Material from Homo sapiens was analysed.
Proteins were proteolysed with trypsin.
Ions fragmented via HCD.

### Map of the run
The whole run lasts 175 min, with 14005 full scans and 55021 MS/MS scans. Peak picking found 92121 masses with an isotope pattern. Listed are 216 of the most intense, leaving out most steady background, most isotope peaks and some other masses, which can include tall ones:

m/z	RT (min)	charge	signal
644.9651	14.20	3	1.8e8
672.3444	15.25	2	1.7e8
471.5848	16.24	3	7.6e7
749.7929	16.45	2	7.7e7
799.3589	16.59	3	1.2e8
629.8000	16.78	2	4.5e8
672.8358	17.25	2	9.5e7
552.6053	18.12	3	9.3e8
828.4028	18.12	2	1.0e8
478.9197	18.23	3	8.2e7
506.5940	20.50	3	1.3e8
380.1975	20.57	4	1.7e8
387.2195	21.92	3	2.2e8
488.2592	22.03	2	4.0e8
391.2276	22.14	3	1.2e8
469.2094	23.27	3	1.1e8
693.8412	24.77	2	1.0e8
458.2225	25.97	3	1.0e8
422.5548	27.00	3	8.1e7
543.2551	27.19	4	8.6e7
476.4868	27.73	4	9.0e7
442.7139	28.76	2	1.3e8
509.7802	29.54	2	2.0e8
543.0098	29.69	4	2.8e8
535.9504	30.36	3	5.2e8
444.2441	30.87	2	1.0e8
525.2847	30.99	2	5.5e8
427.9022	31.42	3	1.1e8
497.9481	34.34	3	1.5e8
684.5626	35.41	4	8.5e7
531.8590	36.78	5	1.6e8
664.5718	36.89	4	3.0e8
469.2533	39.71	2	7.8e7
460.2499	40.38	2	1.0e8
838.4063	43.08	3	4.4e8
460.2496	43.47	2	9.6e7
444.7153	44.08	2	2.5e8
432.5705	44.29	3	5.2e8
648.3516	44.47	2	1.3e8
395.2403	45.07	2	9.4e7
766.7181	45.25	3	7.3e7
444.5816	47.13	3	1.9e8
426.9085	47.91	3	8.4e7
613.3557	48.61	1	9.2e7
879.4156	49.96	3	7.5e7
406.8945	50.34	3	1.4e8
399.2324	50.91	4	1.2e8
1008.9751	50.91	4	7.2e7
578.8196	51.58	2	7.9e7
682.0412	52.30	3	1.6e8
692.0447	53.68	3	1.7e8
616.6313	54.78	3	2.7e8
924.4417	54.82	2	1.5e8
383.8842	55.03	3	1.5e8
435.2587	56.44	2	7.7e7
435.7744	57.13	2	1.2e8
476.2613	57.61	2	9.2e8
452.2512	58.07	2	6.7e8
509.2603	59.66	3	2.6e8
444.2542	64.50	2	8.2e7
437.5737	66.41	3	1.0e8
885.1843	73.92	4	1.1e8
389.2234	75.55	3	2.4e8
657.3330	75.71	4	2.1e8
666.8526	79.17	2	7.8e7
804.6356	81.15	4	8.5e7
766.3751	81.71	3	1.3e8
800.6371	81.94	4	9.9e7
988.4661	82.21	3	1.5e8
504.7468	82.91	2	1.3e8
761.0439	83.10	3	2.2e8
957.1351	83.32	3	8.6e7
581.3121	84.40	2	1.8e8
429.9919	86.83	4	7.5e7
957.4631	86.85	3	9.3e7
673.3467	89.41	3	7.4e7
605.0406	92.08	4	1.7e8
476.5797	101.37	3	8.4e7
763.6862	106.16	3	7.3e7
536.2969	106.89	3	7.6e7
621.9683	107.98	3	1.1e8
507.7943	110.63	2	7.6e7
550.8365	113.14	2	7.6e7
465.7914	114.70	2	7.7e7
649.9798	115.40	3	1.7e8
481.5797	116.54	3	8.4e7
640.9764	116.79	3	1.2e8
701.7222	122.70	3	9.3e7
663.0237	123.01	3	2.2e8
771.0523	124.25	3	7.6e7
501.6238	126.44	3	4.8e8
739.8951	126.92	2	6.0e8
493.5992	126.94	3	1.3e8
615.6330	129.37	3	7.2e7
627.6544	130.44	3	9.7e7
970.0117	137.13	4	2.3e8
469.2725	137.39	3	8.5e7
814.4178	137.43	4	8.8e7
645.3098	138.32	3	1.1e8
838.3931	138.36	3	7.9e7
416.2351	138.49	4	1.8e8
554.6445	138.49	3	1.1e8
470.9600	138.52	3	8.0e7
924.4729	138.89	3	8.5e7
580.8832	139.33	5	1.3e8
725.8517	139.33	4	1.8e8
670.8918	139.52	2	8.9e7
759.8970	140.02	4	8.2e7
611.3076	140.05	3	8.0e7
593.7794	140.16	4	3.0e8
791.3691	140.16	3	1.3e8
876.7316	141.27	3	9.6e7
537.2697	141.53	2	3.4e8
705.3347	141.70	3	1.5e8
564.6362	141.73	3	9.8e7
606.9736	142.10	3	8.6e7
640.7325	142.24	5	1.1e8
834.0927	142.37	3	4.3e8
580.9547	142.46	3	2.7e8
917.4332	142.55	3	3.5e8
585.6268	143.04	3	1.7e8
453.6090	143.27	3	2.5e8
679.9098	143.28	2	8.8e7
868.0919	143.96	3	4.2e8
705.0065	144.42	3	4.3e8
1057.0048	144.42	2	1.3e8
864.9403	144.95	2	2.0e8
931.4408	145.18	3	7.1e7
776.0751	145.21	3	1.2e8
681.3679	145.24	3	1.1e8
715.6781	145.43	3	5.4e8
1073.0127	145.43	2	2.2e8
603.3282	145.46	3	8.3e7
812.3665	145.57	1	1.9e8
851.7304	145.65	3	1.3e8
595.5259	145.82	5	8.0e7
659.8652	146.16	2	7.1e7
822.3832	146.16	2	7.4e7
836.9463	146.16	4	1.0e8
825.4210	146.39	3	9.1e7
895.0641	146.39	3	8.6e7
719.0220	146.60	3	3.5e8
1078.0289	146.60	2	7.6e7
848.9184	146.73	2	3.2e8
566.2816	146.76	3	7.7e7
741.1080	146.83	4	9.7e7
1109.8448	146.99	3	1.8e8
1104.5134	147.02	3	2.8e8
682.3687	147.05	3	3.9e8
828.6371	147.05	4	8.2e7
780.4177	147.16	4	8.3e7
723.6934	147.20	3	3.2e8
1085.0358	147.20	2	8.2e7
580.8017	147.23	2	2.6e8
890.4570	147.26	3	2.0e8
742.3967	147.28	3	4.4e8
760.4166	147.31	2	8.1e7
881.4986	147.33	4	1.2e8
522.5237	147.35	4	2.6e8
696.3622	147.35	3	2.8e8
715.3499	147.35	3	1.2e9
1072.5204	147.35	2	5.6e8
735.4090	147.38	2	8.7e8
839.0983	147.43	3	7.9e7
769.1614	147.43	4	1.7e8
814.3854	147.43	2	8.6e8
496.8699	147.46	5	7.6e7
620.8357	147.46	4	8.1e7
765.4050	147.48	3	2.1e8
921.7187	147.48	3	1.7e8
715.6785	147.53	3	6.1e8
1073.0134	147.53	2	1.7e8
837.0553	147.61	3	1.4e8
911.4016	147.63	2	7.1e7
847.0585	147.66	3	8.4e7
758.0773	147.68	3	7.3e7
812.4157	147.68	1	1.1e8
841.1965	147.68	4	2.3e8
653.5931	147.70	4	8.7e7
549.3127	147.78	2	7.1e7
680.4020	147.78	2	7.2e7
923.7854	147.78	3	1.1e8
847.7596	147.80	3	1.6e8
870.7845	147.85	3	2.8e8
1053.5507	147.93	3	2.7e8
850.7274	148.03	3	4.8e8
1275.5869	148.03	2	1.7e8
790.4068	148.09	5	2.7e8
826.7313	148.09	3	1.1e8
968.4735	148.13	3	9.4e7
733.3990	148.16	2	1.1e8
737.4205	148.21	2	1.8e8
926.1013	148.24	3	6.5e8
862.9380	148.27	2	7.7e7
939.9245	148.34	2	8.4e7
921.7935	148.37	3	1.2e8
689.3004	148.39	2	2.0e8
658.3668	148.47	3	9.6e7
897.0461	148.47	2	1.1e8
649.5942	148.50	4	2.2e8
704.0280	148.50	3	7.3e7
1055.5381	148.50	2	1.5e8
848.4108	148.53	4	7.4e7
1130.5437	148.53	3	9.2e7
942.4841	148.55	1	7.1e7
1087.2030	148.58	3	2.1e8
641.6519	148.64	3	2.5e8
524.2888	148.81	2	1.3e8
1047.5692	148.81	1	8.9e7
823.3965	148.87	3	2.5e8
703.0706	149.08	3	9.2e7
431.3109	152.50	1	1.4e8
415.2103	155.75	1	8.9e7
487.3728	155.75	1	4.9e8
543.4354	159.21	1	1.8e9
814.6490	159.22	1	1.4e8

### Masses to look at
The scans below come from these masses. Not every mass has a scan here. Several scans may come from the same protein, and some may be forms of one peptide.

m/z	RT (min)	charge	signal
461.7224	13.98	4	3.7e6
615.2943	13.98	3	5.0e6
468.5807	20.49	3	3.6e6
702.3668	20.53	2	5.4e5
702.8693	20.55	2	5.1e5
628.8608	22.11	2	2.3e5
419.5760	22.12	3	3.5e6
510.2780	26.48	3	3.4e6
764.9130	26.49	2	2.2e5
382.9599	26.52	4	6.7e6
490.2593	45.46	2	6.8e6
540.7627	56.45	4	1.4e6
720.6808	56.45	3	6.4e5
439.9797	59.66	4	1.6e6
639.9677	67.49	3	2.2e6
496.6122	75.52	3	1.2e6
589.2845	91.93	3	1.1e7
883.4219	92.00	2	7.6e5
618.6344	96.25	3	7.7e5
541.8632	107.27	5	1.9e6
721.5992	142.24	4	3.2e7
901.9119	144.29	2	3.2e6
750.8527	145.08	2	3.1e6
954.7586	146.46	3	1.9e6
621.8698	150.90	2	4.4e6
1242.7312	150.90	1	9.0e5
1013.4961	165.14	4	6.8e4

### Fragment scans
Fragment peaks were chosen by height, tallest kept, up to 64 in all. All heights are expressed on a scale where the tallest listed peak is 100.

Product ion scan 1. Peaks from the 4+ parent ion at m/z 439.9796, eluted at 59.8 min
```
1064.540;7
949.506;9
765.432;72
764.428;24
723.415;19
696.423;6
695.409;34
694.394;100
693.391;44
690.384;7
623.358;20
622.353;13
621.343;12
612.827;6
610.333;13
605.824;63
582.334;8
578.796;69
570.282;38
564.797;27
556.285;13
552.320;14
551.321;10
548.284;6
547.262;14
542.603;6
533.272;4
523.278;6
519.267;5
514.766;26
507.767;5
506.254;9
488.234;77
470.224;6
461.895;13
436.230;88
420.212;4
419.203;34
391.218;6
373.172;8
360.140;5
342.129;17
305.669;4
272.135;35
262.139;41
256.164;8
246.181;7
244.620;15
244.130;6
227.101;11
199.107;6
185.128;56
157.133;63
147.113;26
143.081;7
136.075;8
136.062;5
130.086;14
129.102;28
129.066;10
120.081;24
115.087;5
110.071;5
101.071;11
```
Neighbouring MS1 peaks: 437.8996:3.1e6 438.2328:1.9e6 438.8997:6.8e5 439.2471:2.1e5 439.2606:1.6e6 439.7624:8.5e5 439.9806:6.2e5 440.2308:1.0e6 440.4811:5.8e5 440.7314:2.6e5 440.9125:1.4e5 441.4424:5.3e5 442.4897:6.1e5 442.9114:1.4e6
Fragment annotation:
101.071 imm Q
120.081 imm F
129.102 y1-H2O
130.086 y1-NH3
147.113 y1
244.130 y2-H2O
244.620 y4++
262.139 y2
272.135 b2
342.129 PED internal
373.172 y3-H2O
419.203 b3
470.224 y4-H2O
488.234 y4
506.254 b8-NH3++
507.767 y8++
514.766 b8++
519.267 a4
547.262 b4
570.282 b9-NH3++
578.796 b9++
605.824 y10++
610.333 PVREQ internal
723.415 PVREQI internal
First choice: RDFQPVREQIPEDK
Reliability: secure
Source protein: Plasma membrane calcium-transporting ATPase 3 (ATP2B3, Q16720)

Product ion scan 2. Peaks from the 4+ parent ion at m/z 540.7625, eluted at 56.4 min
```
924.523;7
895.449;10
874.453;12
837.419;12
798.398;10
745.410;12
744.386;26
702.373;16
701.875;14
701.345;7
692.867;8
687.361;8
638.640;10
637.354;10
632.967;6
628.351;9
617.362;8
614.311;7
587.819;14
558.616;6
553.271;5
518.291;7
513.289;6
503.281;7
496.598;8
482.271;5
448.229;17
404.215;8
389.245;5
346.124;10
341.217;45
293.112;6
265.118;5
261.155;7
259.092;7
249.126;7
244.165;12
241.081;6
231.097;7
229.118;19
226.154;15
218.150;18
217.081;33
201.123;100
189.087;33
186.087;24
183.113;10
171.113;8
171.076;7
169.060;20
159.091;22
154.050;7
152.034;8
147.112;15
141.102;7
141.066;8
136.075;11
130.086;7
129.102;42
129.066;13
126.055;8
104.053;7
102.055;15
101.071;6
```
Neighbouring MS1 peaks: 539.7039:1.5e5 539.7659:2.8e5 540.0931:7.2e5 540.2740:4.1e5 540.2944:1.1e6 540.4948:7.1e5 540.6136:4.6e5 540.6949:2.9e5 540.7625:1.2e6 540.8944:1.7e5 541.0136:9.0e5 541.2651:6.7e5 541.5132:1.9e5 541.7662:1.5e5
Fragment annotation:
101.071 imm Q
102.055 imm E
129.102 y1-H2O
130.086 y1-NH3
147.112 y1
159.091 imm W
201.123 a2
229.118 b2
261.155 y2
389.245 y3
496.598 y12+++
518.291 y4
558.616 y13+++
617.362 y5
687.361 y11++
744.386 y12++
745.410 y6
837.419 y13++
874.453 y7
First choice: DLEEWNQRQSEQVEKNK
Reliability: secure
Source protein: Clathrin light chain B (CLTB, P09497)

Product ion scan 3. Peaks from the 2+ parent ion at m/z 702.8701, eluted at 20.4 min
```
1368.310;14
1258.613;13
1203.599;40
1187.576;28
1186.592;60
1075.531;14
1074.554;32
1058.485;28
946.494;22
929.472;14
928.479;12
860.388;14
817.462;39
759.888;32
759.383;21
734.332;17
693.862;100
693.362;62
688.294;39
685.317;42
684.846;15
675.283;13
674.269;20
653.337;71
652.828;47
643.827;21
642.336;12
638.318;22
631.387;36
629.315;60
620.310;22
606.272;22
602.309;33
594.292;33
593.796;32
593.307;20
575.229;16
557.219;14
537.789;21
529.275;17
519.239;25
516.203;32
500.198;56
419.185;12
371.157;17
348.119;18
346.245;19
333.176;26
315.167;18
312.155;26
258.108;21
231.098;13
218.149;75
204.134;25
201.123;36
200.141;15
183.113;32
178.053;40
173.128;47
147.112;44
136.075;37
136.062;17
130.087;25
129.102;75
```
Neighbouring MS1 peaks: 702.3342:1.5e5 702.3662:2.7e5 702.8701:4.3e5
Fragment annotation:
129.102 y1-H2O
130.087 y1-NH3
147.112 y1
173.128 a2
183.113 b2-H2O
200.141 y2-H2O
201.123 b2
218.149 y2
231.098 TE internal
258.108 EQ internal
312.155 b3-H2O
346.245 y3
529.275 y8-NH3++
537.789 y8++
593.307 y9-H2O++
593.796 b9++
602.309 y9++
620.310 b10-H2O++
629.315 b10++
631.387 y5
643.827 y10-H2O++
652.828 y10++
693.362 precursor-H2O++
693.862 precursor-NH3++
817.462 y6
929.472 y7-NH3
946.494 y7
1058.485 b8
1074.554 y8
1186.592 b9
1203.599 y9
First choice: VTEQEWREKAK picked at isotope +1
Reliability: secure
Source protein: Clathrin light chain B (CLTB, P09497)

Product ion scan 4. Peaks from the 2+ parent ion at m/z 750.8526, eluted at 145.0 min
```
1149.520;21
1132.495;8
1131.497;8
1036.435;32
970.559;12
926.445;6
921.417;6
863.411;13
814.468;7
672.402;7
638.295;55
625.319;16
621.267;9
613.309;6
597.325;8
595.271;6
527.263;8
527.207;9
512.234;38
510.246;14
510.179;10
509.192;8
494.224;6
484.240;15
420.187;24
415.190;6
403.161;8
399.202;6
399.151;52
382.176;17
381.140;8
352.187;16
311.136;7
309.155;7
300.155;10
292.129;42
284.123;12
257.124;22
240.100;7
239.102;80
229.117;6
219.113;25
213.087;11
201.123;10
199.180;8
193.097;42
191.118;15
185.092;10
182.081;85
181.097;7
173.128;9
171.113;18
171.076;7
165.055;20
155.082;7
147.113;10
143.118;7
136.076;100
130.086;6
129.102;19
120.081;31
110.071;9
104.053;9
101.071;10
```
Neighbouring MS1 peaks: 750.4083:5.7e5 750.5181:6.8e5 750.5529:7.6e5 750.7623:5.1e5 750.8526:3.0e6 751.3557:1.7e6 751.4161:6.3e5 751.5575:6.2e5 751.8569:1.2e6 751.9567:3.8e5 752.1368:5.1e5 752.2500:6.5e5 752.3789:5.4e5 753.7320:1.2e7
Fragment annotation:
101.071 imm Q
120.081 imm F
136.076 imm Y
143.118 IG-CO internal
171.113 IG internal
182.081 y1
185.092 PD-CO internal
191.118 a2
201.123 DI-CO internal
213.087 PD internal
219.113 b2
229.117 DI internal
239.102 y2
257.124 QQ internal
284.123 PDA internal
292.129 YQ internal
300.155 ADI internal
311.136 FY internal
352.187 y3
382.176 b3
399.151 PDAD internal
420.187 YQQ internal
512.234 PDADI internal
621.267 b5-NH3
625.319 PDADII internal
638.295 b5
863.411 y8
921.417 b8
1036.435 b9
1132.495 b10-NH3
1149.520 b10
First choice: AFYQQPDADIIGY
Reliability: secure
Source protein: Clathrin light chain B (CLTB, P09497)

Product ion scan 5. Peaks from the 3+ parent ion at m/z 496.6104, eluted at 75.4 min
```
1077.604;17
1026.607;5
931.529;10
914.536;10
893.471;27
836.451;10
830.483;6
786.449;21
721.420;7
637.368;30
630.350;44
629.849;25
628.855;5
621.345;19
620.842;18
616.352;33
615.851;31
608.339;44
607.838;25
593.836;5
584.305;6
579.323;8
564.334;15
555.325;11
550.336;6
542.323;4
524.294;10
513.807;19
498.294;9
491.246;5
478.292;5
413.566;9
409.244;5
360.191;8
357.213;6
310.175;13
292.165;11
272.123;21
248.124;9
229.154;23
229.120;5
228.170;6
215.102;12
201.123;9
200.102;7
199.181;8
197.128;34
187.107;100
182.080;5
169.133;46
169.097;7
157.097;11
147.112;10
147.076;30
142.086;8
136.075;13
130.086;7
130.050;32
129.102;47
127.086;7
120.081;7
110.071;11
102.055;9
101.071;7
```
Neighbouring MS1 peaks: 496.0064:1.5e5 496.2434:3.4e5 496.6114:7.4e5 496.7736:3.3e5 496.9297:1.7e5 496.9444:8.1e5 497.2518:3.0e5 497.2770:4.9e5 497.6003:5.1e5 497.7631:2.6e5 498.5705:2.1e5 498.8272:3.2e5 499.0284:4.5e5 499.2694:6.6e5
Fragment annotation:
129.102 y1-H2O
130.086 y1-NH3
147.112 y1
620.842 b12++
621.345 b12++ M+1
First choice: TAVTANLDIRNATK
Reliability: uncertain
Source protein: Neural cell adhesion molecule L1-like protein (CHL1, O00533), if the peptide is right

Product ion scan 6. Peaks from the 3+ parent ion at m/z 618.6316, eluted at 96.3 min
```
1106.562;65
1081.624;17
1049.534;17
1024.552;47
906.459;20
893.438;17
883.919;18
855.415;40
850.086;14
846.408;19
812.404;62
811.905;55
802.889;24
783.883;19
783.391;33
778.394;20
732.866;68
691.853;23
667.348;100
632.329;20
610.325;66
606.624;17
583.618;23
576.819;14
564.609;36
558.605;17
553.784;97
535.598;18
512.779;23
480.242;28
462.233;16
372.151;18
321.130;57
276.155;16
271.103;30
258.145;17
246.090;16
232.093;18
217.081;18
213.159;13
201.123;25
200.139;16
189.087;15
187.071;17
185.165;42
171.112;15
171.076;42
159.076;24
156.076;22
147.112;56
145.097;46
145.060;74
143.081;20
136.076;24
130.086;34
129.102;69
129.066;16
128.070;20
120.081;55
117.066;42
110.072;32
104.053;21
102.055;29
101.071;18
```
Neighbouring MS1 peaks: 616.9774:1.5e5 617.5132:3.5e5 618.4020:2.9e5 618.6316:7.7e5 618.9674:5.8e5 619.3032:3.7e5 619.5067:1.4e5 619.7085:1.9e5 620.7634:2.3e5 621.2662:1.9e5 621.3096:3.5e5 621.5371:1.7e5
Fragment annotation:
101.071 imm Q
102.055 imm E
104.053 imm M
117.066 a2
129.102 y1-H2O
130.086 y1-NH3
145.060 b2
147.112 y1
159.076 GT internal
171.112 LG internal
201.123 SL internal
232.093 b3
246.090 MN internal
258.145 y2-H2O
271.103 b4-H2O
276.155 y2
372.151 b5-H2O
553.784 y10++
610.325 y11++
667.348 y12++
732.866 y13++
783.391 y14++
802.889 y15-H2O++
811.905 y15++
812.404 y15++ M+1
846.408 y16-H2O++
855.415 y16++
1049.534 y9
1106.562 y10
First choice: SGSGTMNLGGSLTRQMEK
Reliability: secure
Source protein: F-actin-capping protein subunit beta (CAPZB, P47756)

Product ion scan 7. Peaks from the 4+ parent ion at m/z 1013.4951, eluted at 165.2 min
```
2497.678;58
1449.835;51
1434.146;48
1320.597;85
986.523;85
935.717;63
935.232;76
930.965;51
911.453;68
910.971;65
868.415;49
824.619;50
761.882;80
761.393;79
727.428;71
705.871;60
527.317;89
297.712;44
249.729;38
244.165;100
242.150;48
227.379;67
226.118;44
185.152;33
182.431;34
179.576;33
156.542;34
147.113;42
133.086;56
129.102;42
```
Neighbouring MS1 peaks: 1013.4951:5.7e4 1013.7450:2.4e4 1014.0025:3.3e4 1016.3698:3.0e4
Fragment annotation:
129.102 y1-H2O
147.113 y1
226.118 b3-H2O
244.165 y2
527.317 y5
705.871 y14++
727.428 y7
761.393 b14++
910.971 b16++
986.523 y10
First choice: AATRHVIQIESAEDWLSEEATDADPQAQGAMSLPSVPK picked at isotope +2
Reliability: uncertain
Next best: AATRHVIQ(deam)IESAEDWLSEEATDADPQAQGAMSLPSVPK picked at isotope +1 [outside chance]
A deamidated peptide is hard to tell from a heavier isotope of the unmodified one.
Source protein: C2 calcium-dependent domain-containing protein 4C (C2CD4C, Q8TF44), if the peptide is right

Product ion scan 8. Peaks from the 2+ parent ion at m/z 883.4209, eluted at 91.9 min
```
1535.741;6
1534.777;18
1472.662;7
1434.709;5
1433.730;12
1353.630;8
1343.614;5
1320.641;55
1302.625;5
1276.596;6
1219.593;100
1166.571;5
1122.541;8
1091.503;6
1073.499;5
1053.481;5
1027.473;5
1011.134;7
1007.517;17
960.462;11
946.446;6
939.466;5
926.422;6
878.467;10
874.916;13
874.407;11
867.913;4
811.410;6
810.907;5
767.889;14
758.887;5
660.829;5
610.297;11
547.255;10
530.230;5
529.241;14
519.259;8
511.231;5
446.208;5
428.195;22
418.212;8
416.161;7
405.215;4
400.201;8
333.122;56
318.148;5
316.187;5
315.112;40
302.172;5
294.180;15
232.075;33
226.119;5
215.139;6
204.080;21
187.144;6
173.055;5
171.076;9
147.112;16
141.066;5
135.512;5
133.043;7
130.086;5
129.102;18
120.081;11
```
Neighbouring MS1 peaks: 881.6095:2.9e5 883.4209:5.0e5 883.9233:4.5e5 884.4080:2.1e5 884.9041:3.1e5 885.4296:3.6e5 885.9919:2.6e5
Fragment annotation:
120.081 imm F
129.102 y1-H2O
130.086 y1-NH3
133.043 a1
147.112 y1
187.144 TI-CO internal
204.080 a2
215.139 TI internal
232.075 b2
294.180 y2
315.112 b3-H2O
316.187 TIT internal
333.122 b3
405.215 y3-H2O
418.212 a4
428.195 b4-H2O
446.208 b4
519.259 a5
529.241 b5-H2O
547.255 b5
610.297 y10++
660.829 y11++
758.887 y13-H2O++
767.889 y13++
874.407 precursor-H2O++
874.916 precursor-NH3++
878.467 y7
1007.517 y8
1122.541 y9
1219.593 y10
1302.625 y11-H2O
1320.641 y11
1343.614 b12
1433.730 y12
1472.662 b13
1534.777 y13
First choice: C(cam)ATITPDEARVEEFK
Reliability: secure
Source protein: Isocitrate dehydrogenase [NADP], mitochondrial (IDH2, P48735)

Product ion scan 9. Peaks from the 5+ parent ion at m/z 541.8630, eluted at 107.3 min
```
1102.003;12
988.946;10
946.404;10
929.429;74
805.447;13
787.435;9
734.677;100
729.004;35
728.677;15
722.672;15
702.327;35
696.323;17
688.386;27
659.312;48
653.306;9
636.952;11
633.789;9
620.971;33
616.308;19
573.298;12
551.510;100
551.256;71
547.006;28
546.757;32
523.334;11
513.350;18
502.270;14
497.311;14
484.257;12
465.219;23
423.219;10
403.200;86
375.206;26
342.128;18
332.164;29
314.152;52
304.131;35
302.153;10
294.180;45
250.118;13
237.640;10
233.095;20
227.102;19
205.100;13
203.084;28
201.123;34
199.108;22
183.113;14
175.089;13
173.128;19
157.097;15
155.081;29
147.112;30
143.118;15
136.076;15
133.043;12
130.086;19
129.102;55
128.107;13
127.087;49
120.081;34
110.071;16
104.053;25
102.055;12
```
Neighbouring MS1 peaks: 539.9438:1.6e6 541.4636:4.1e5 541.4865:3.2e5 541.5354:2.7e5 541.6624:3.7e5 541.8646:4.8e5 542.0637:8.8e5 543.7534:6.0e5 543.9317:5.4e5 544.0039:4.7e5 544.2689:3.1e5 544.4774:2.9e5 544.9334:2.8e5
Fragment annotation:
102.055 imm E
104.053 imm M
110.071 imm H
120.081 imm F
129.102 y1-H2O
130.086 y1-NH3
133.043 imm C(cam)
147.112 y1
173.128 a2
175.089 MA-CO internal
183.113 b2-H2O
199.108 PE-CO internal
201.123 b2
203.084 MA internal
205.100 TM-CO internal
227.102 PE internal
233.095 TM internal
294.180 y2
302.153 MAV internal
304.131 TMA internal
314.152 b3-H2O
332.164 b3
342.128 PED internal
375.206 a4
403.200 b4
423.219 y3
484.257 b5-H2O
502.270 b5
616.308 y10++
620.971 y15+++
659.312 y16+++
696.323 y11++
702.327 y17+++
734.677 y18+++
First choice: VTMAVPEDLREAC(cam)SNENVHKEFK picked at isotope +2
Reliability: secure
Source protein: RNA-binding protein FXR2 (FXR2, P51116)

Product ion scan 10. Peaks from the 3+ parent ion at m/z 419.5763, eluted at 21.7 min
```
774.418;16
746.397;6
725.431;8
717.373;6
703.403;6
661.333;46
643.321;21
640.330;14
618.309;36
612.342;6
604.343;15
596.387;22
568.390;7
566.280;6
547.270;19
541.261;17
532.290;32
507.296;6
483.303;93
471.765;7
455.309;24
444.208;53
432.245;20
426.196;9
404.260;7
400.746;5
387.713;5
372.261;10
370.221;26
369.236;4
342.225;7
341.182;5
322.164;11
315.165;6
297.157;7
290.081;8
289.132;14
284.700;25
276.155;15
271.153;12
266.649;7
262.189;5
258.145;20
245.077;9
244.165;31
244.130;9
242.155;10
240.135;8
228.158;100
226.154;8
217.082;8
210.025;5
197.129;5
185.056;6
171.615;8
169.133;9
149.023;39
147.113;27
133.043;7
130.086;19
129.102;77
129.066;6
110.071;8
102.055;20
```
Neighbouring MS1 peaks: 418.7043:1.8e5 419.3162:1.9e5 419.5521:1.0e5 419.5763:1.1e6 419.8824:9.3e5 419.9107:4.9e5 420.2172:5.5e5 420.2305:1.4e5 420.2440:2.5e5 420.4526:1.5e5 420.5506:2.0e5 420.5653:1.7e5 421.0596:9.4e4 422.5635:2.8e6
Fragment annotation:
102.055 imm E
129.102 y1-H2O
130.086 y1-NH3
133.043 imm C(cam)
147.113 y1
226.154 y2-H2O
242.155 b5++
244.165 y2
266.649 y4++
271.153 b3
322.164 y5-H2O++
342.225 a4
370.221 b4
372.261 y3
387.713 y6++
455.309 a5
483.303 b5
532.290 y4
568.390 a6
596.387 b6
643.321 y5-H2O
661.333 y5
725.431 b7
774.418 y6
First choice: GGRVIIEC(cam)KPK
Reliability: secure
Source protein: Contactin-1 (CNTN1, Q12860)
Likely interfering peptide: KDEAPVADGVEK [z=3] - b2 244.130, y2 276.155, y4 432.245, b4 444.208, b5 541.261, y5 547.270, y6 618.309, b6 640.330, y7 717.373

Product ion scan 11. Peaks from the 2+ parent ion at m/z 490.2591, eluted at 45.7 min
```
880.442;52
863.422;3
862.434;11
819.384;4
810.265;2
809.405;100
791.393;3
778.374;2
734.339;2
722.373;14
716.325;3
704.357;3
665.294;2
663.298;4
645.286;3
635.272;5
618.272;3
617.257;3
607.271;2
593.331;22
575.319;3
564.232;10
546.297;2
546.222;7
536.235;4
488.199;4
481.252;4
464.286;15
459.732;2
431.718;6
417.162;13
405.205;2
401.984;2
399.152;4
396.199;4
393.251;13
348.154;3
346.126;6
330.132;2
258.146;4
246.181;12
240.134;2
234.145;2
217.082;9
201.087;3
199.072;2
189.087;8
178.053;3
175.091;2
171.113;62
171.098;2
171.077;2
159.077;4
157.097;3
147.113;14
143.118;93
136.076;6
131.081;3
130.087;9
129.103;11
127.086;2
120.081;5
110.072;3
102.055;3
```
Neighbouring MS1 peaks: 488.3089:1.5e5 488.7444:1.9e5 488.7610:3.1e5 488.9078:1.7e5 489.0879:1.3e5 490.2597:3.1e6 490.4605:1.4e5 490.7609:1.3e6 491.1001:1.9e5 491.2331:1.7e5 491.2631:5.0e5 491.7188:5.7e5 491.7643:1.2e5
Fragment annotation:
102.055 imm E
120.081 imm F
129.103 y1-H2O
130.087 y1-NH3
131.081 AS-CO internal
143.118 a2
147.113 y1
159.077 AS internal
171.113 b2
189.087 SE-CO internal
199.072 SE-H2O internal
201.087 EA internal
217.082 SE internal
240.134 b3-H2O
246.181 y2
258.146 b3
330.132 EEA internal
346.126 SEE internal
348.154 EAF internal
393.251 y3
396.199 y7-H2O++
405.205 y7++
417.162 ASEE internal
431.718 y8-H2O++
464.286 y4
481.252 precursor-H2O++
575.319 y5-H2O
593.331 y5
704.357 y6-H2O
716.325 b7-H2O
722.373 y6
734.339 b7
791.393 y7-H2O
809.405 y7
862.434 y8-H2O
863.422 y8-NH3
880.442 y8
First choice: VASEEAFVK
Reliability: secure
Source protein: Clathrin light chain B (CLTB, P09497)

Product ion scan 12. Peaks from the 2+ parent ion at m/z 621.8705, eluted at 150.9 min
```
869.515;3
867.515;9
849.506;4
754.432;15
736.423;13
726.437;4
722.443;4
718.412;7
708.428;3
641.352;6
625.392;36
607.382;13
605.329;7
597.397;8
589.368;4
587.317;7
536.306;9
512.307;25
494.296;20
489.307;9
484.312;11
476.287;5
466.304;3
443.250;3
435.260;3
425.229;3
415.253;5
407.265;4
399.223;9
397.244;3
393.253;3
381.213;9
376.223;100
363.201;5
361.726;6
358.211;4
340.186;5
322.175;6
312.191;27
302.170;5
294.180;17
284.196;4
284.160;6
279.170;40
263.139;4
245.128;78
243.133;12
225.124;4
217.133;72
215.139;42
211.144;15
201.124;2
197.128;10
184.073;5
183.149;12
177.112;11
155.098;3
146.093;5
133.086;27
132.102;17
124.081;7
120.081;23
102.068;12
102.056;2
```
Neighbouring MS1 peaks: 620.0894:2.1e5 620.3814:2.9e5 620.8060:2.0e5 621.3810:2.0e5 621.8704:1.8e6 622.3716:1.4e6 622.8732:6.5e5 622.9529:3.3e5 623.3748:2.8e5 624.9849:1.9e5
Fragment annotation:
102.056 a1
120.081 imm F
132.102 y1
183.149 LP-CO internal
201.124 SL internal
211.144 LP internal
215.139 a2
217.133 PF-CO internal
225.124 b2-H2O
243.133 b2
245.128 PF internal
279.170 y2
284.160 LTS-H2O internal
302.170 LTS internal
312.191 a3
322.175 b3-H2O
340.186 b3
358.211 y3-H2O
376.223 y3
399.223 PLTS internal
415.253 LTSL internal
435.260 b4-H2O
489.307 y4
512.307 PLTSL internal
536.306 b5-H2O
625.392 PLTSLL internal
641.352 b6
726.437 a7
736.423 b7-H2O
754.432 b7
849.506 b8-H2O
867.515 b8
First choice: ELPLTSLLPFL
Reliability: secure
Source protein: C2 calcium-dependent domain-containing protein 4C (C2CD4C, Q8TF44)

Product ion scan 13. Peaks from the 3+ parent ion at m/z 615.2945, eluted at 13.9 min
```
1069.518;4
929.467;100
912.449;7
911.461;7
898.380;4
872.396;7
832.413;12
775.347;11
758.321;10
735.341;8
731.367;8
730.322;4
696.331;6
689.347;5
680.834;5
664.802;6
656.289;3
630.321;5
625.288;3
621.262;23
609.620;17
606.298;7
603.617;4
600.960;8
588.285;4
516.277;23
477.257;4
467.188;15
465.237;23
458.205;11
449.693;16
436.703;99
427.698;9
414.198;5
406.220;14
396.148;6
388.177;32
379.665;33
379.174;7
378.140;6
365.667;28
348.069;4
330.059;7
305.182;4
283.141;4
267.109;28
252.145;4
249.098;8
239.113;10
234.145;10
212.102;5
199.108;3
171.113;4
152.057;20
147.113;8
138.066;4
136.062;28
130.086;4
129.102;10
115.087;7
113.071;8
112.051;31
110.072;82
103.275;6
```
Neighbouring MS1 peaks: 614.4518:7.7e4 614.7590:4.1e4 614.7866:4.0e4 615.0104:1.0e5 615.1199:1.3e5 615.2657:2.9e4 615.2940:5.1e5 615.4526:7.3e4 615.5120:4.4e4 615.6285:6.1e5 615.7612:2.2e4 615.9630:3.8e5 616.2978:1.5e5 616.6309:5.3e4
Fragment annotation:
110.072 imm H
129.102 y1-H2O
130.086 y1-NH3
147.113 y1
171.113 PT-CO internal
199.108 PT internal
212.102 NP internal
234.145 y2
239.113 a2
249.098 b2-H2O
267.109 b2
283.141 PNA internal
305.182 y3
378.140 b3-H2O
379.665 b7++
396.148 b3
414.198 PTTN internal
449.693 b8-NH3++
458.205 b8++
465.237 y9++
467.188 b4
516.277 y5
609.620 precursor-NH3+++
621.262 b6
630.321 y6
656.289 b12-NH3++
664.802 b12++
680.834 y13-NH3++
689.347 y13++
730.322 a7
731.367 y7
758.321 b7
832.413 y8
898.380 b8-NH3
911.461 y9-H2O
912.449 y9-NH3
929.467 y9
1069.518 y10-NH3
First choice: HEEAPGHR(cit)PTTNPNASK
Reliability: probable
Source protein: Cysteine and glycine-rich protein 1 (CSRP1, P21291)

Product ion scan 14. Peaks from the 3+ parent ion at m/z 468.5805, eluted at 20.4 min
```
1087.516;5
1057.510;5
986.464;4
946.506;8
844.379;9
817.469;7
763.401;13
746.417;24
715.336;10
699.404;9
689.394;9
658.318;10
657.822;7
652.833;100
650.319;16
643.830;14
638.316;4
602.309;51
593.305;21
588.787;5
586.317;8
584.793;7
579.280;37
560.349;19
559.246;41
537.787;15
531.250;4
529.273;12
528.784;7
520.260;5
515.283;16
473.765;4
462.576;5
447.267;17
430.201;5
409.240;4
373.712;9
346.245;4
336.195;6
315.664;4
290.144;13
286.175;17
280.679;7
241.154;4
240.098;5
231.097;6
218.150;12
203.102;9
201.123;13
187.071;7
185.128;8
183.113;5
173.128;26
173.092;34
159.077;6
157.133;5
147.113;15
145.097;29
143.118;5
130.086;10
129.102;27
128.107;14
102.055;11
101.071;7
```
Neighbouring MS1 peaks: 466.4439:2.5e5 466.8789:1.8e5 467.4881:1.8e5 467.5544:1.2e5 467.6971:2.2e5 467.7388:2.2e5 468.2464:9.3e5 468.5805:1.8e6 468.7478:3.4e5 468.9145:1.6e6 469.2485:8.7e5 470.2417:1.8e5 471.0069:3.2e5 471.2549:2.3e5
Fragment annotation:
101.071 imm Q
102.055 imm E
129.102 y1-H2O
130.086 y1-NH3
147.113 y1
173.128 a2
183.113 b2-H2O
201.123 b2
218.150 y2
346.245 y3
409.240 y6++
462.576 precursor-H2O+++
528.784 y8-H2O++
529.273 y8-NH3++
537.787 y8++
584.793 b9-H2O++
593.305 y9-H2O++
602.309 y9++
643.830 y10-H2O++
652.833 y10++
817.469 y6
946.506 y7
First choice: VTEQEWREKAK
Reliability: secure
Source protein: Clathrin light chain B (CLTB, P09497)

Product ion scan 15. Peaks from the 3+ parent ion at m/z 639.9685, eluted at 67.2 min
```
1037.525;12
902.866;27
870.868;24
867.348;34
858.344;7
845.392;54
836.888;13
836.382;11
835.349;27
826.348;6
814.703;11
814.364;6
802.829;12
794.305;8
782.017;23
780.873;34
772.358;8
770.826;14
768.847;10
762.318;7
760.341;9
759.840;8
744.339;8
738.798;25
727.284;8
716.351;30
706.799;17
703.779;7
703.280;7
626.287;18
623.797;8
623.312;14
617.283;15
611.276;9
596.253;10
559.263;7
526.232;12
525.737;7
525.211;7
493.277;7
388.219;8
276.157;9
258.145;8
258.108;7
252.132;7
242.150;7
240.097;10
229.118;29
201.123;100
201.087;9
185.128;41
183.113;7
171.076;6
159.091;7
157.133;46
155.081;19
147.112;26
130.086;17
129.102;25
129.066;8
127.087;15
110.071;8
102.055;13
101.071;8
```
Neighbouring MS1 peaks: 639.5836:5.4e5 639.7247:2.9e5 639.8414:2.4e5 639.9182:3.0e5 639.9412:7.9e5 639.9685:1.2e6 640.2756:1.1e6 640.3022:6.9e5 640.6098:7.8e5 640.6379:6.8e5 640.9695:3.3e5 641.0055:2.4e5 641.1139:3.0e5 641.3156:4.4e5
Relative to scan 2, the neutral mass is about 242.14 Da lighter. Recurring here: that scan's b2 and y1. Shifted by that mass, divided by the ion's charge: that scan's y4 to 276.157 (y2 here), y12++ to 623.312 (y10++ here), y13++ to 716.351 (y11++ here).
Fragment annotation:
101.071 imm Q
102.055 imm E
129.102 y1-H2O
130.086 y1-NH3
147.112 y1
159.091 imm W
201.123 a2
229.118 b2
258.145 y2-H2O
276.157 y2
623.312 y10++
716.351 y11++
772.358 y12-NH3++
780.873 y12++
836.382 y13-H2O++
836.888 y13-NH3++
845.392 y13++
First choice: DLEEWNQRQSEQVEK
Reliability: probable
Source protein: Clathrin light chain B (CLTB, P09497)

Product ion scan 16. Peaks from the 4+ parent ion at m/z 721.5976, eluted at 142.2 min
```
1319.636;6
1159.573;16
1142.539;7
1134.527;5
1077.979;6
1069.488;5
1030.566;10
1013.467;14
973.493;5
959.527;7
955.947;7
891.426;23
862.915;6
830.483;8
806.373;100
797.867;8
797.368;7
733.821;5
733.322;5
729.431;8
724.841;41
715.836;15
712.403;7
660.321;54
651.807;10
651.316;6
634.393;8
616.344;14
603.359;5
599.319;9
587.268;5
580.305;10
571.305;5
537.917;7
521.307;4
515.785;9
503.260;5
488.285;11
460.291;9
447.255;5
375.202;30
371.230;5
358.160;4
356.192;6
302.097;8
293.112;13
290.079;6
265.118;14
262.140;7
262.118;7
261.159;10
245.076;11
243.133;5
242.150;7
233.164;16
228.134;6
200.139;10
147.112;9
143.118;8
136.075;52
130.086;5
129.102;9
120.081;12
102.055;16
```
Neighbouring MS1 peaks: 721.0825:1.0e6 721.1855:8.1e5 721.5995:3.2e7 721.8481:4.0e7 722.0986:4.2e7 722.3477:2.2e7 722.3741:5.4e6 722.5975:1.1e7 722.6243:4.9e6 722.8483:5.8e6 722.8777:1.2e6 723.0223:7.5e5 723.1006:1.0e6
Fragment annotation:
102.055 imm E
120.081 imm F
129.102 y1-H2O
130.086 y1-NH3
136.075 imm Y
147.112 y1
200.139 NI-CO internal
228.134 NI internal
233.164 a2
242.150 IQ internal
243.133 LE internal
245.076 ED internal
261.159 b2
262.118 FN internal
262.140 y2
265.118 YE-CO internal
290.079 EC(cam) internal
293.112 YE internal
302.097 DEG internal
356.192 NIQ internal
358.160 LED internal
375.202 b3
447.255 y4
460.291 a4
488.285 b4
503.260 FNIQ internal
515.785 y9++
537.917 y13+++
571.305 y10-H2O++
580.305 y10++
599.319 b5-NH3
603.359 y5
616.344 b5
651.316 y11-H2O++
651.807 y11-NH3++
660.321 y11++
712.403 b6-NH3
715.836 y12-H2O++
724.841 y12++
729.431 b6
797.368 y13-H2O++
797.867 y13-NH3++
806.373 y13++
830.483 y7
862.915 y14++
891.426 y15++
955.947 y16++
959.527 y8
973.493 b8
1013.467 y17++
1030.566 y9
1077.979 y18++
1134.527 y19++
1142.539 b10-NH3
1319.636 y11
First choice: IFNIQLEDEGIYEC(cam)EAENIRGKDK
Reliability: secure
Source protein: Contactin-1 (CNTN1, Q12860)

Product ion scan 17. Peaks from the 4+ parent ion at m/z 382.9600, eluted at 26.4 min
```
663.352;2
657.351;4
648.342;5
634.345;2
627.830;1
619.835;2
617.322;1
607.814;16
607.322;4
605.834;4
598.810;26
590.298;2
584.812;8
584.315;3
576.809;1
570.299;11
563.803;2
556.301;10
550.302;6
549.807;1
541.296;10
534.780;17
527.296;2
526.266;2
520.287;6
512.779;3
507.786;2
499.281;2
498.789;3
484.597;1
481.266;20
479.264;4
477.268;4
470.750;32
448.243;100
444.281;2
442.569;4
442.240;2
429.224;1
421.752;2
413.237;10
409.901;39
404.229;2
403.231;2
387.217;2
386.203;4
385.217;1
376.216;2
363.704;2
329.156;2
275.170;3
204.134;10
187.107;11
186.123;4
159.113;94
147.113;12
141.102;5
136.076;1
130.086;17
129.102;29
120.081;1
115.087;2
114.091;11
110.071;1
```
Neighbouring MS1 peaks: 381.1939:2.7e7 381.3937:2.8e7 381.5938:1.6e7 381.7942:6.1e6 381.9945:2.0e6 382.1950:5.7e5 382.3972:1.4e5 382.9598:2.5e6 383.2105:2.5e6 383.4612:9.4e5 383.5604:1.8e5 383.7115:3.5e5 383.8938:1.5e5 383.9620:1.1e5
Fragment annotation:
129.102 y1-H2O
130.086 y1-NH3
147.113 y1
159.113 a2
186.123 y2-H2O
187.107 b2
204.134 y2
275.170 y3
329.156 DGR internal
385.217 y4-H2O
386.203 y4-NH3
387.217 y7++
403.231 y4
409.901 y11+++
442.569 b12+++
448.243 y12+++
481.266 y13+++
507.786 y9++
563.803 b10++
605.834 y11-NH3++
617.322 y6
627.830 b11++
663.352 b12++
First choice: SVDGRQIRVDQAGK
Reliability: secure
Source protein: Cold-inducible RNA-binding protein (CIRBP, Q14011)

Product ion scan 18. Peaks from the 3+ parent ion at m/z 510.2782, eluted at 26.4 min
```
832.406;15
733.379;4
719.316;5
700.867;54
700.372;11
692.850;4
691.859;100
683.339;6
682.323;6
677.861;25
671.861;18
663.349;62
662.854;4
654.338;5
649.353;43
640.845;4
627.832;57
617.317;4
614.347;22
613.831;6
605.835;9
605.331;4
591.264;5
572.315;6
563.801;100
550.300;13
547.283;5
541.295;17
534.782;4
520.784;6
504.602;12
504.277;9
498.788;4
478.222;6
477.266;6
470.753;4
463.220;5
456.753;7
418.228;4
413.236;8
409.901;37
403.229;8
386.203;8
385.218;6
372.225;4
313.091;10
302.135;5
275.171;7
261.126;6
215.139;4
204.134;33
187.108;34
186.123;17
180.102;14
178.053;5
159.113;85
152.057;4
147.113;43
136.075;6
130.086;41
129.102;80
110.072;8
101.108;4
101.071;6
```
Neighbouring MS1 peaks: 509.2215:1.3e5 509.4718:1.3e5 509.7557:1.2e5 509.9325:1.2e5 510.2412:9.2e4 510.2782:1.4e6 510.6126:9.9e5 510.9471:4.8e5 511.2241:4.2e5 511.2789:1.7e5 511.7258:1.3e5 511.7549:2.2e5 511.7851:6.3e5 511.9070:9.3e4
Same neutral mass as scan 17, at another charge and at about the same time. Shared peaks include scan 17's b10++, b11++, b12++, y1, y2, y3, y4 and y11+++.
Fragment annotation:
101.071 imm Q
101.108 imm K
129.102 y1-H2O
130.086 y1-NH3
147.113 y1
159.113 a2
186.123 y2-H2O
187.108 b2
204.134 y2
275.171 y3
302.135 b3
385.218 y4-H2O
386.203 y4-NH3
403.229 y4
409.901 y11+++
456.753 b8++
504.277 precursor-H2O+++
504.602 precursor-NH3+++
563.801 b10++
605.835 y11-NH3++
614.347 y11++
627.832 b11++
654.338 b12-H2O++
662.854 y12-H2O++
663.349 b12++
671.861 y12++
691.859 b13++
First choice: SVDGRQIRVDQAGK
Reliability: secure
Source protein: Cold-inducible RNA-binding protein (CIRBP, Q14011)

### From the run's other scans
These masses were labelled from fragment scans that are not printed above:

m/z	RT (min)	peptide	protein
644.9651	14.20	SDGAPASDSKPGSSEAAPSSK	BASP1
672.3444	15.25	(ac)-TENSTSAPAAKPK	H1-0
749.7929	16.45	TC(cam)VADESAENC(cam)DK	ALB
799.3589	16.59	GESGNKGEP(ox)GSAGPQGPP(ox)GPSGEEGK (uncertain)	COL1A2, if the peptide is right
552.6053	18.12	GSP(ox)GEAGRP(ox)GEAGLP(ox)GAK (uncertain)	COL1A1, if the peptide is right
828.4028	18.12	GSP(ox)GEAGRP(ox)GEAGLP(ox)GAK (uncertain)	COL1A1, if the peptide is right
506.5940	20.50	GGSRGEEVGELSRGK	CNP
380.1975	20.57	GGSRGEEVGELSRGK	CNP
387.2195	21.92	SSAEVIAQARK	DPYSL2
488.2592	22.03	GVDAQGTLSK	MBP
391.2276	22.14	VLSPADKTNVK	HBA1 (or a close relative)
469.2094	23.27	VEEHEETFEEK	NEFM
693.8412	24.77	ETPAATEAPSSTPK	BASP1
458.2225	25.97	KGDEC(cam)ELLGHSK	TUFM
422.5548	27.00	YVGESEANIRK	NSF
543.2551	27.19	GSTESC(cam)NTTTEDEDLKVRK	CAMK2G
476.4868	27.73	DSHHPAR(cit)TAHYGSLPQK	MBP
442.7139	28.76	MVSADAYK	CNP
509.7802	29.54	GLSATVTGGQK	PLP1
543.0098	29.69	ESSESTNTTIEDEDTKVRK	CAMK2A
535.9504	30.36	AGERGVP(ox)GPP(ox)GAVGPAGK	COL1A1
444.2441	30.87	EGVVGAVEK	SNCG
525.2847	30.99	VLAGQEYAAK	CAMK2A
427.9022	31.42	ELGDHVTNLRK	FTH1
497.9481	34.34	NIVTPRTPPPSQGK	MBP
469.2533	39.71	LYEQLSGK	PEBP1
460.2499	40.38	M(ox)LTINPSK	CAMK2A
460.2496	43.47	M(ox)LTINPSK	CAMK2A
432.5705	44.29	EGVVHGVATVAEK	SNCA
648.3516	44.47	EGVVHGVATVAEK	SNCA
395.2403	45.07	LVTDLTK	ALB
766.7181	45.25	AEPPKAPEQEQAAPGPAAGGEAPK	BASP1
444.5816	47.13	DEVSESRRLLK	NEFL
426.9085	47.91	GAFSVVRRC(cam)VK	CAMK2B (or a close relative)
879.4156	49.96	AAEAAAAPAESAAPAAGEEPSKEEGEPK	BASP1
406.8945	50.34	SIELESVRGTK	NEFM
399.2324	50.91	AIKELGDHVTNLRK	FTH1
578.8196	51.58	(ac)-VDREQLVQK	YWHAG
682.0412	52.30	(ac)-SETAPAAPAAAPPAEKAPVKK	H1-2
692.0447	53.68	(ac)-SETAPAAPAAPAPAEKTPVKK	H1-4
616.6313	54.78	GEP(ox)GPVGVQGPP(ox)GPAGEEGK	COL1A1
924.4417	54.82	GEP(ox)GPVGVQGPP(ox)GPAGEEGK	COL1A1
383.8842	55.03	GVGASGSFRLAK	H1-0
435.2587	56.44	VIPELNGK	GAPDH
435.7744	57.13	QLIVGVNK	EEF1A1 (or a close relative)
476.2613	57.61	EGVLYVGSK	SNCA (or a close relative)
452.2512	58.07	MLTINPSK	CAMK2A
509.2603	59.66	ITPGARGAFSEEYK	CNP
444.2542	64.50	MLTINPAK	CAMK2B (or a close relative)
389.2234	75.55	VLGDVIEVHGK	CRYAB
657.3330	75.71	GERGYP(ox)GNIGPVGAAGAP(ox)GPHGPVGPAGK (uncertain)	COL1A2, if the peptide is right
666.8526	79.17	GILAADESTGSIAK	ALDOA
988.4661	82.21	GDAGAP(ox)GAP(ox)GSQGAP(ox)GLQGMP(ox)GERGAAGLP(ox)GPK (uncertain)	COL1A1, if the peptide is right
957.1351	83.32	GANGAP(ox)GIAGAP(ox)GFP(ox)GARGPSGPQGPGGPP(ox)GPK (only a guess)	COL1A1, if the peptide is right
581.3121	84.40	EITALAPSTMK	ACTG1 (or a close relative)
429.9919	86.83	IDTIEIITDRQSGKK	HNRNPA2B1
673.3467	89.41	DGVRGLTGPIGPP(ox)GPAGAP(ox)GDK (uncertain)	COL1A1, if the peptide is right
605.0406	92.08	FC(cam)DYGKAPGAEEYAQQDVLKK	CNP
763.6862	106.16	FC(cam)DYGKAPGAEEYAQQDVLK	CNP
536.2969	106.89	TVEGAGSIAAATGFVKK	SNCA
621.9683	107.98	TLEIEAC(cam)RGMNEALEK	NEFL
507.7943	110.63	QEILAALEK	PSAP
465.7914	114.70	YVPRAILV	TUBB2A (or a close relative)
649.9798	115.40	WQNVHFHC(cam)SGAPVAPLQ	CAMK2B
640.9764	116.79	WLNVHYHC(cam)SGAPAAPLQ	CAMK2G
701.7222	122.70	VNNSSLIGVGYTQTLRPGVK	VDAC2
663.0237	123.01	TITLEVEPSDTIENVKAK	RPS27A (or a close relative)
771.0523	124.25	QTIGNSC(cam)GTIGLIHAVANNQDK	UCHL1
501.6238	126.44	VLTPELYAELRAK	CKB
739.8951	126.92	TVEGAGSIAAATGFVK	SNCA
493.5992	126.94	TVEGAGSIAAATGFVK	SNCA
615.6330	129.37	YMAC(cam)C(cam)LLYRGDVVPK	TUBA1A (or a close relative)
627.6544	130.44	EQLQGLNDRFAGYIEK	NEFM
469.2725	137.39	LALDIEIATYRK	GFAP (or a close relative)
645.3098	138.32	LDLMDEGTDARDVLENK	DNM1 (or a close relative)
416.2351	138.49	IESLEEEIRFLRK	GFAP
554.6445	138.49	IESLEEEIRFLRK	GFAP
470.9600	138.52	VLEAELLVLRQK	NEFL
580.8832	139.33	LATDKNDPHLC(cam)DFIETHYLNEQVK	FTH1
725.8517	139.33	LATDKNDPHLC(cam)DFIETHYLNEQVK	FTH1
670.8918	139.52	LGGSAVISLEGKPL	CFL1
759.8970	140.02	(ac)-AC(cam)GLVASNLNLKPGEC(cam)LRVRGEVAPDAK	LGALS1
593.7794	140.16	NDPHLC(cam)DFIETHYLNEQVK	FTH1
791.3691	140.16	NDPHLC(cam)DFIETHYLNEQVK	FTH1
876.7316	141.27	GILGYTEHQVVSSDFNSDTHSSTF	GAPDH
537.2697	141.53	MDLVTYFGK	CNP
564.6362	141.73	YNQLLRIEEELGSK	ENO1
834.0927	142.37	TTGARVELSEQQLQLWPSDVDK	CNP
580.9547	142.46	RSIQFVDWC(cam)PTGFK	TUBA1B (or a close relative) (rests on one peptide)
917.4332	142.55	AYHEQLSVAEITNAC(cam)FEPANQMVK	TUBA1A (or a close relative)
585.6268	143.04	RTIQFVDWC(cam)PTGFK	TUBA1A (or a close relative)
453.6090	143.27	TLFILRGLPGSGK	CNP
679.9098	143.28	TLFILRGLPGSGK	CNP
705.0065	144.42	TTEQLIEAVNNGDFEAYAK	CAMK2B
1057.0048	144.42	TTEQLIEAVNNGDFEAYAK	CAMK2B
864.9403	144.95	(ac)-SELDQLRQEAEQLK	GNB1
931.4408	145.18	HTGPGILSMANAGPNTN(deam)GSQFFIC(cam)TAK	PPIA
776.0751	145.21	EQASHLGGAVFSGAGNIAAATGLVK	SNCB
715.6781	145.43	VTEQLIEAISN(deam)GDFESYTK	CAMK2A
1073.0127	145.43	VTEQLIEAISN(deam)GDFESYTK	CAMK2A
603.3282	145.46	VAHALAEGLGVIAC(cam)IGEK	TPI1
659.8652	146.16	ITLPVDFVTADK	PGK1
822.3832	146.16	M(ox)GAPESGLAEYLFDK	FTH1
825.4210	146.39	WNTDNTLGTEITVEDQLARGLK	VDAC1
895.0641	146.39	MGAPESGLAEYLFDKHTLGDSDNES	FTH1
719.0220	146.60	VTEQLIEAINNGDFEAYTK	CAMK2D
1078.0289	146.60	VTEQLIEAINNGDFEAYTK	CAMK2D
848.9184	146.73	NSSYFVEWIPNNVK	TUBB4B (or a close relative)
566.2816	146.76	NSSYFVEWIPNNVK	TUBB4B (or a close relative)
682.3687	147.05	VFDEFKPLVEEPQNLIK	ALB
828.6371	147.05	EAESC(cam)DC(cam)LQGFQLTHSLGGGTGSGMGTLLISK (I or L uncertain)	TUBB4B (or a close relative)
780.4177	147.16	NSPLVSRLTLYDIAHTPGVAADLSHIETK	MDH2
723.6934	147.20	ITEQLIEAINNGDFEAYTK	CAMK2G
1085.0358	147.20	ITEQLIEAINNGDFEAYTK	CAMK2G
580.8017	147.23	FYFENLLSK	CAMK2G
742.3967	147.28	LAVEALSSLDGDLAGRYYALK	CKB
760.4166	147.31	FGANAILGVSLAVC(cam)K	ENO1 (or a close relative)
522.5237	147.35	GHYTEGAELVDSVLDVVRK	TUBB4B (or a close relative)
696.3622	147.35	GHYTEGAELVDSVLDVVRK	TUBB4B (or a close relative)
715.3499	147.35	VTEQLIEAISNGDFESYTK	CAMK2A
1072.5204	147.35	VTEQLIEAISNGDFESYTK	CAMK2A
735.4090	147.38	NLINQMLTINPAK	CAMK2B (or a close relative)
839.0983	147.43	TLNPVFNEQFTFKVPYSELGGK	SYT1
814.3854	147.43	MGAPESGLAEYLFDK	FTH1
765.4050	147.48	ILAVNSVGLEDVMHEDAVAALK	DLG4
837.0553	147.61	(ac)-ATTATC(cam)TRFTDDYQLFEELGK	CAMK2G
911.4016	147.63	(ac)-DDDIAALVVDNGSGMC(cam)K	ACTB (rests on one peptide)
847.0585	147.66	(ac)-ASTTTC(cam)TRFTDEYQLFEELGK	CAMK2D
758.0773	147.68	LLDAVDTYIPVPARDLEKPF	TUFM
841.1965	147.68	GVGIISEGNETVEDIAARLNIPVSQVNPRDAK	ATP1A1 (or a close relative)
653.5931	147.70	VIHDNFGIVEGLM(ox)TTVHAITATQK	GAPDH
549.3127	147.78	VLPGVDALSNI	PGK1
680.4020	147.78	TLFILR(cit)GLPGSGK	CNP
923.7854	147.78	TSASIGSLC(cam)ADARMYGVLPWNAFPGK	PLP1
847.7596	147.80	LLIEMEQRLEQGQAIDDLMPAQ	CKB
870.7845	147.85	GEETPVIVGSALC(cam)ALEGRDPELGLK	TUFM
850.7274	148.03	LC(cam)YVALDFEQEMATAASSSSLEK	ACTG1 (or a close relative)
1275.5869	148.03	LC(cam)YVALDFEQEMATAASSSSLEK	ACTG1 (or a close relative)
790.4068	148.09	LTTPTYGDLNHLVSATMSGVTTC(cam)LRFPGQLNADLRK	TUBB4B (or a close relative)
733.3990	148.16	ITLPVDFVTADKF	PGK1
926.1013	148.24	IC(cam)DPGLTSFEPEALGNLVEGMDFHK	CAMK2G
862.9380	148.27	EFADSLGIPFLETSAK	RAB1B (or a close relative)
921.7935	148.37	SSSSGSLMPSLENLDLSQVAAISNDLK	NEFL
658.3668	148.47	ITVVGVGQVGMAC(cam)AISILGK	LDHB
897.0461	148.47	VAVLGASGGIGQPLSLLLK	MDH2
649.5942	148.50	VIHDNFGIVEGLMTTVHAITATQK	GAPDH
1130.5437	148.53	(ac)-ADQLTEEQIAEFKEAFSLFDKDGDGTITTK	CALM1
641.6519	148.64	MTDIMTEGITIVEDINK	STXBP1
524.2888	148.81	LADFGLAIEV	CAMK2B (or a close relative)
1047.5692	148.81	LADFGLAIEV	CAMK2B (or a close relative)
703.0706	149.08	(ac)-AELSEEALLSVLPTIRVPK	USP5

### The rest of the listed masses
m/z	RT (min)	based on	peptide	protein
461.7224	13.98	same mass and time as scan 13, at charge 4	HEEAPGHR(cit)PTTNPNASK	CSRP1
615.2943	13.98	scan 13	HEEAPGHR(cit)PTTNPNASK	CSRP1
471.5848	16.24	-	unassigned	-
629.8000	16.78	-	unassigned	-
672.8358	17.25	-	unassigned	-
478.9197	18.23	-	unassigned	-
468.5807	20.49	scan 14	VTEQEWREKAK	CLTB
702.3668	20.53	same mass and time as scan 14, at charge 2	VTEQEWREKAK	CLTB
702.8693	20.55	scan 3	VTEQEWREKAK picked at isotope +1	CLTB
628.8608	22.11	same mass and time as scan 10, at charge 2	GGRVIIEC(cam)KPK	CNTN1
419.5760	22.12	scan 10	GGRVIIEC(cam)KPK	CNTN1
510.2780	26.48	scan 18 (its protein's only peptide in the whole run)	SVDGRQIRVDQAGK	CIRBP (rests on one peptide)
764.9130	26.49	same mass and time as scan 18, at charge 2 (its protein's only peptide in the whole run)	SVDGRQIRVDQAGK	CIRBP (rests on one peptide)
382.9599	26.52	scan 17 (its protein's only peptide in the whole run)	SVDGRQIRVDQAGK	CIRBP (rests on one peptide)
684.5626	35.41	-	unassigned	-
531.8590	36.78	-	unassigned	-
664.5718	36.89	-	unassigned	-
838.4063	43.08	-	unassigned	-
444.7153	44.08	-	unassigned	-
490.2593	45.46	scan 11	VASEEAFVK	CLTB
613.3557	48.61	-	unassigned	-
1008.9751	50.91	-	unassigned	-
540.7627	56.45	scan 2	DLEEWNQRQSEQVEKNK	CLTB
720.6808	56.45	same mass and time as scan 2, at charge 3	DLEEWNQRQSEQVEKNK	CLTB
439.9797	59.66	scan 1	RDFQPVREQIPEDK	ATP2B3
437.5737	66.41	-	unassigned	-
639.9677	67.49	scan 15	DLEEWNQRQSEQVEK	CLTB
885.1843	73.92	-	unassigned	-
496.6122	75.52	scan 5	TAVTANLDIRNATK (only a guess)	CHL1, if the peptide is right
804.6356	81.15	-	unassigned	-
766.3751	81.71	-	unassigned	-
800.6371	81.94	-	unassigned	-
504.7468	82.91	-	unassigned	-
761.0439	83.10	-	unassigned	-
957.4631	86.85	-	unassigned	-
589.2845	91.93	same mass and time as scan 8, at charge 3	C(cam)ATITPDEARVEEFK	IDH2
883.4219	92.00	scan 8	C(cam)ATITPDEARVEEFK	IDH2
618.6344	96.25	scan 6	SGSGTMNLGGSLTRQMEK	CAPZB
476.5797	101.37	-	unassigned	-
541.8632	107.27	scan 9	VTMAVPEDLREAC(cam)SNENVHKEFK picked at isotope +2	FXR2
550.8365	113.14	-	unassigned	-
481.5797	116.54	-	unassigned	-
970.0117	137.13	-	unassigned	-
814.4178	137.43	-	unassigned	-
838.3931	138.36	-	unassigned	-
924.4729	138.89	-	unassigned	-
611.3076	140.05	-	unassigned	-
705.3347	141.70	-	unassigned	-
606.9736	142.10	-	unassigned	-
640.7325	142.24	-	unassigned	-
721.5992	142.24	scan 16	IFNIQLEDEGIYEC(cam)EAENIRGKDK	CNTN1
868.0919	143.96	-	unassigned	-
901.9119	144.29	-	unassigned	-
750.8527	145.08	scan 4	AFYQQPDADIIGY	CLTB
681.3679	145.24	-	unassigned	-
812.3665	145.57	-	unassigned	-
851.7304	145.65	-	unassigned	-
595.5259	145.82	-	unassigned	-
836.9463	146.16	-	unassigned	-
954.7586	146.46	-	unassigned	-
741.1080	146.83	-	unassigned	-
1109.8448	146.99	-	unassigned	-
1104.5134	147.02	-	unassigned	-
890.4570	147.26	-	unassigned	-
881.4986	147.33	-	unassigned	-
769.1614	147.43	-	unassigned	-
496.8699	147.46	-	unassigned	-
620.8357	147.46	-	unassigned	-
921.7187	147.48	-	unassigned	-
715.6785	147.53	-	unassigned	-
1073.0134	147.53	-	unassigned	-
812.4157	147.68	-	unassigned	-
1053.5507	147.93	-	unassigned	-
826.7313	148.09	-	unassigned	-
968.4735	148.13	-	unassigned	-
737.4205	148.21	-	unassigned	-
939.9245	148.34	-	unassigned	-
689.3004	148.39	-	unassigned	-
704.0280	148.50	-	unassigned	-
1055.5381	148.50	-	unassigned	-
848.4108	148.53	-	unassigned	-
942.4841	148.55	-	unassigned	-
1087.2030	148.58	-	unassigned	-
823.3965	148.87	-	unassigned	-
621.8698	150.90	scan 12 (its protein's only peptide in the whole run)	ELPLTSLLPFL	C2CD4C (rests on one peptide)
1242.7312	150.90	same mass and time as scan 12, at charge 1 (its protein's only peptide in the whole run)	ELPLTSLLPFL	C2CD4C (rests on one peptide)
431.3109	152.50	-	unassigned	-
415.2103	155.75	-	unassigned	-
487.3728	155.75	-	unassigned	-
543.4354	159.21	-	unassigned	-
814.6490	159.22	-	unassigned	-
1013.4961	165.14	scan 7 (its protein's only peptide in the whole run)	AATRHVIQIESAEDWLSEEATDADPQAQGAMSLPSVPK picked at isotope +2 (uncertain)	C2CD4C, if the peptide is right (rests on one peptide)

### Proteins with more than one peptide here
- Scans 2, 3, 4, 11, 14 and 15: 5 peptides of Clathrin light chain B (CLTB, P09497). These scans cover residues 123-133, 135-151 and 160-181 of its 229 residues.
- Scans 10 and 16: 2 peptides of Contactin-1 (CNTN1, Q12860). These scans cover residues 297-320 and 429-439 of its 1018 residues.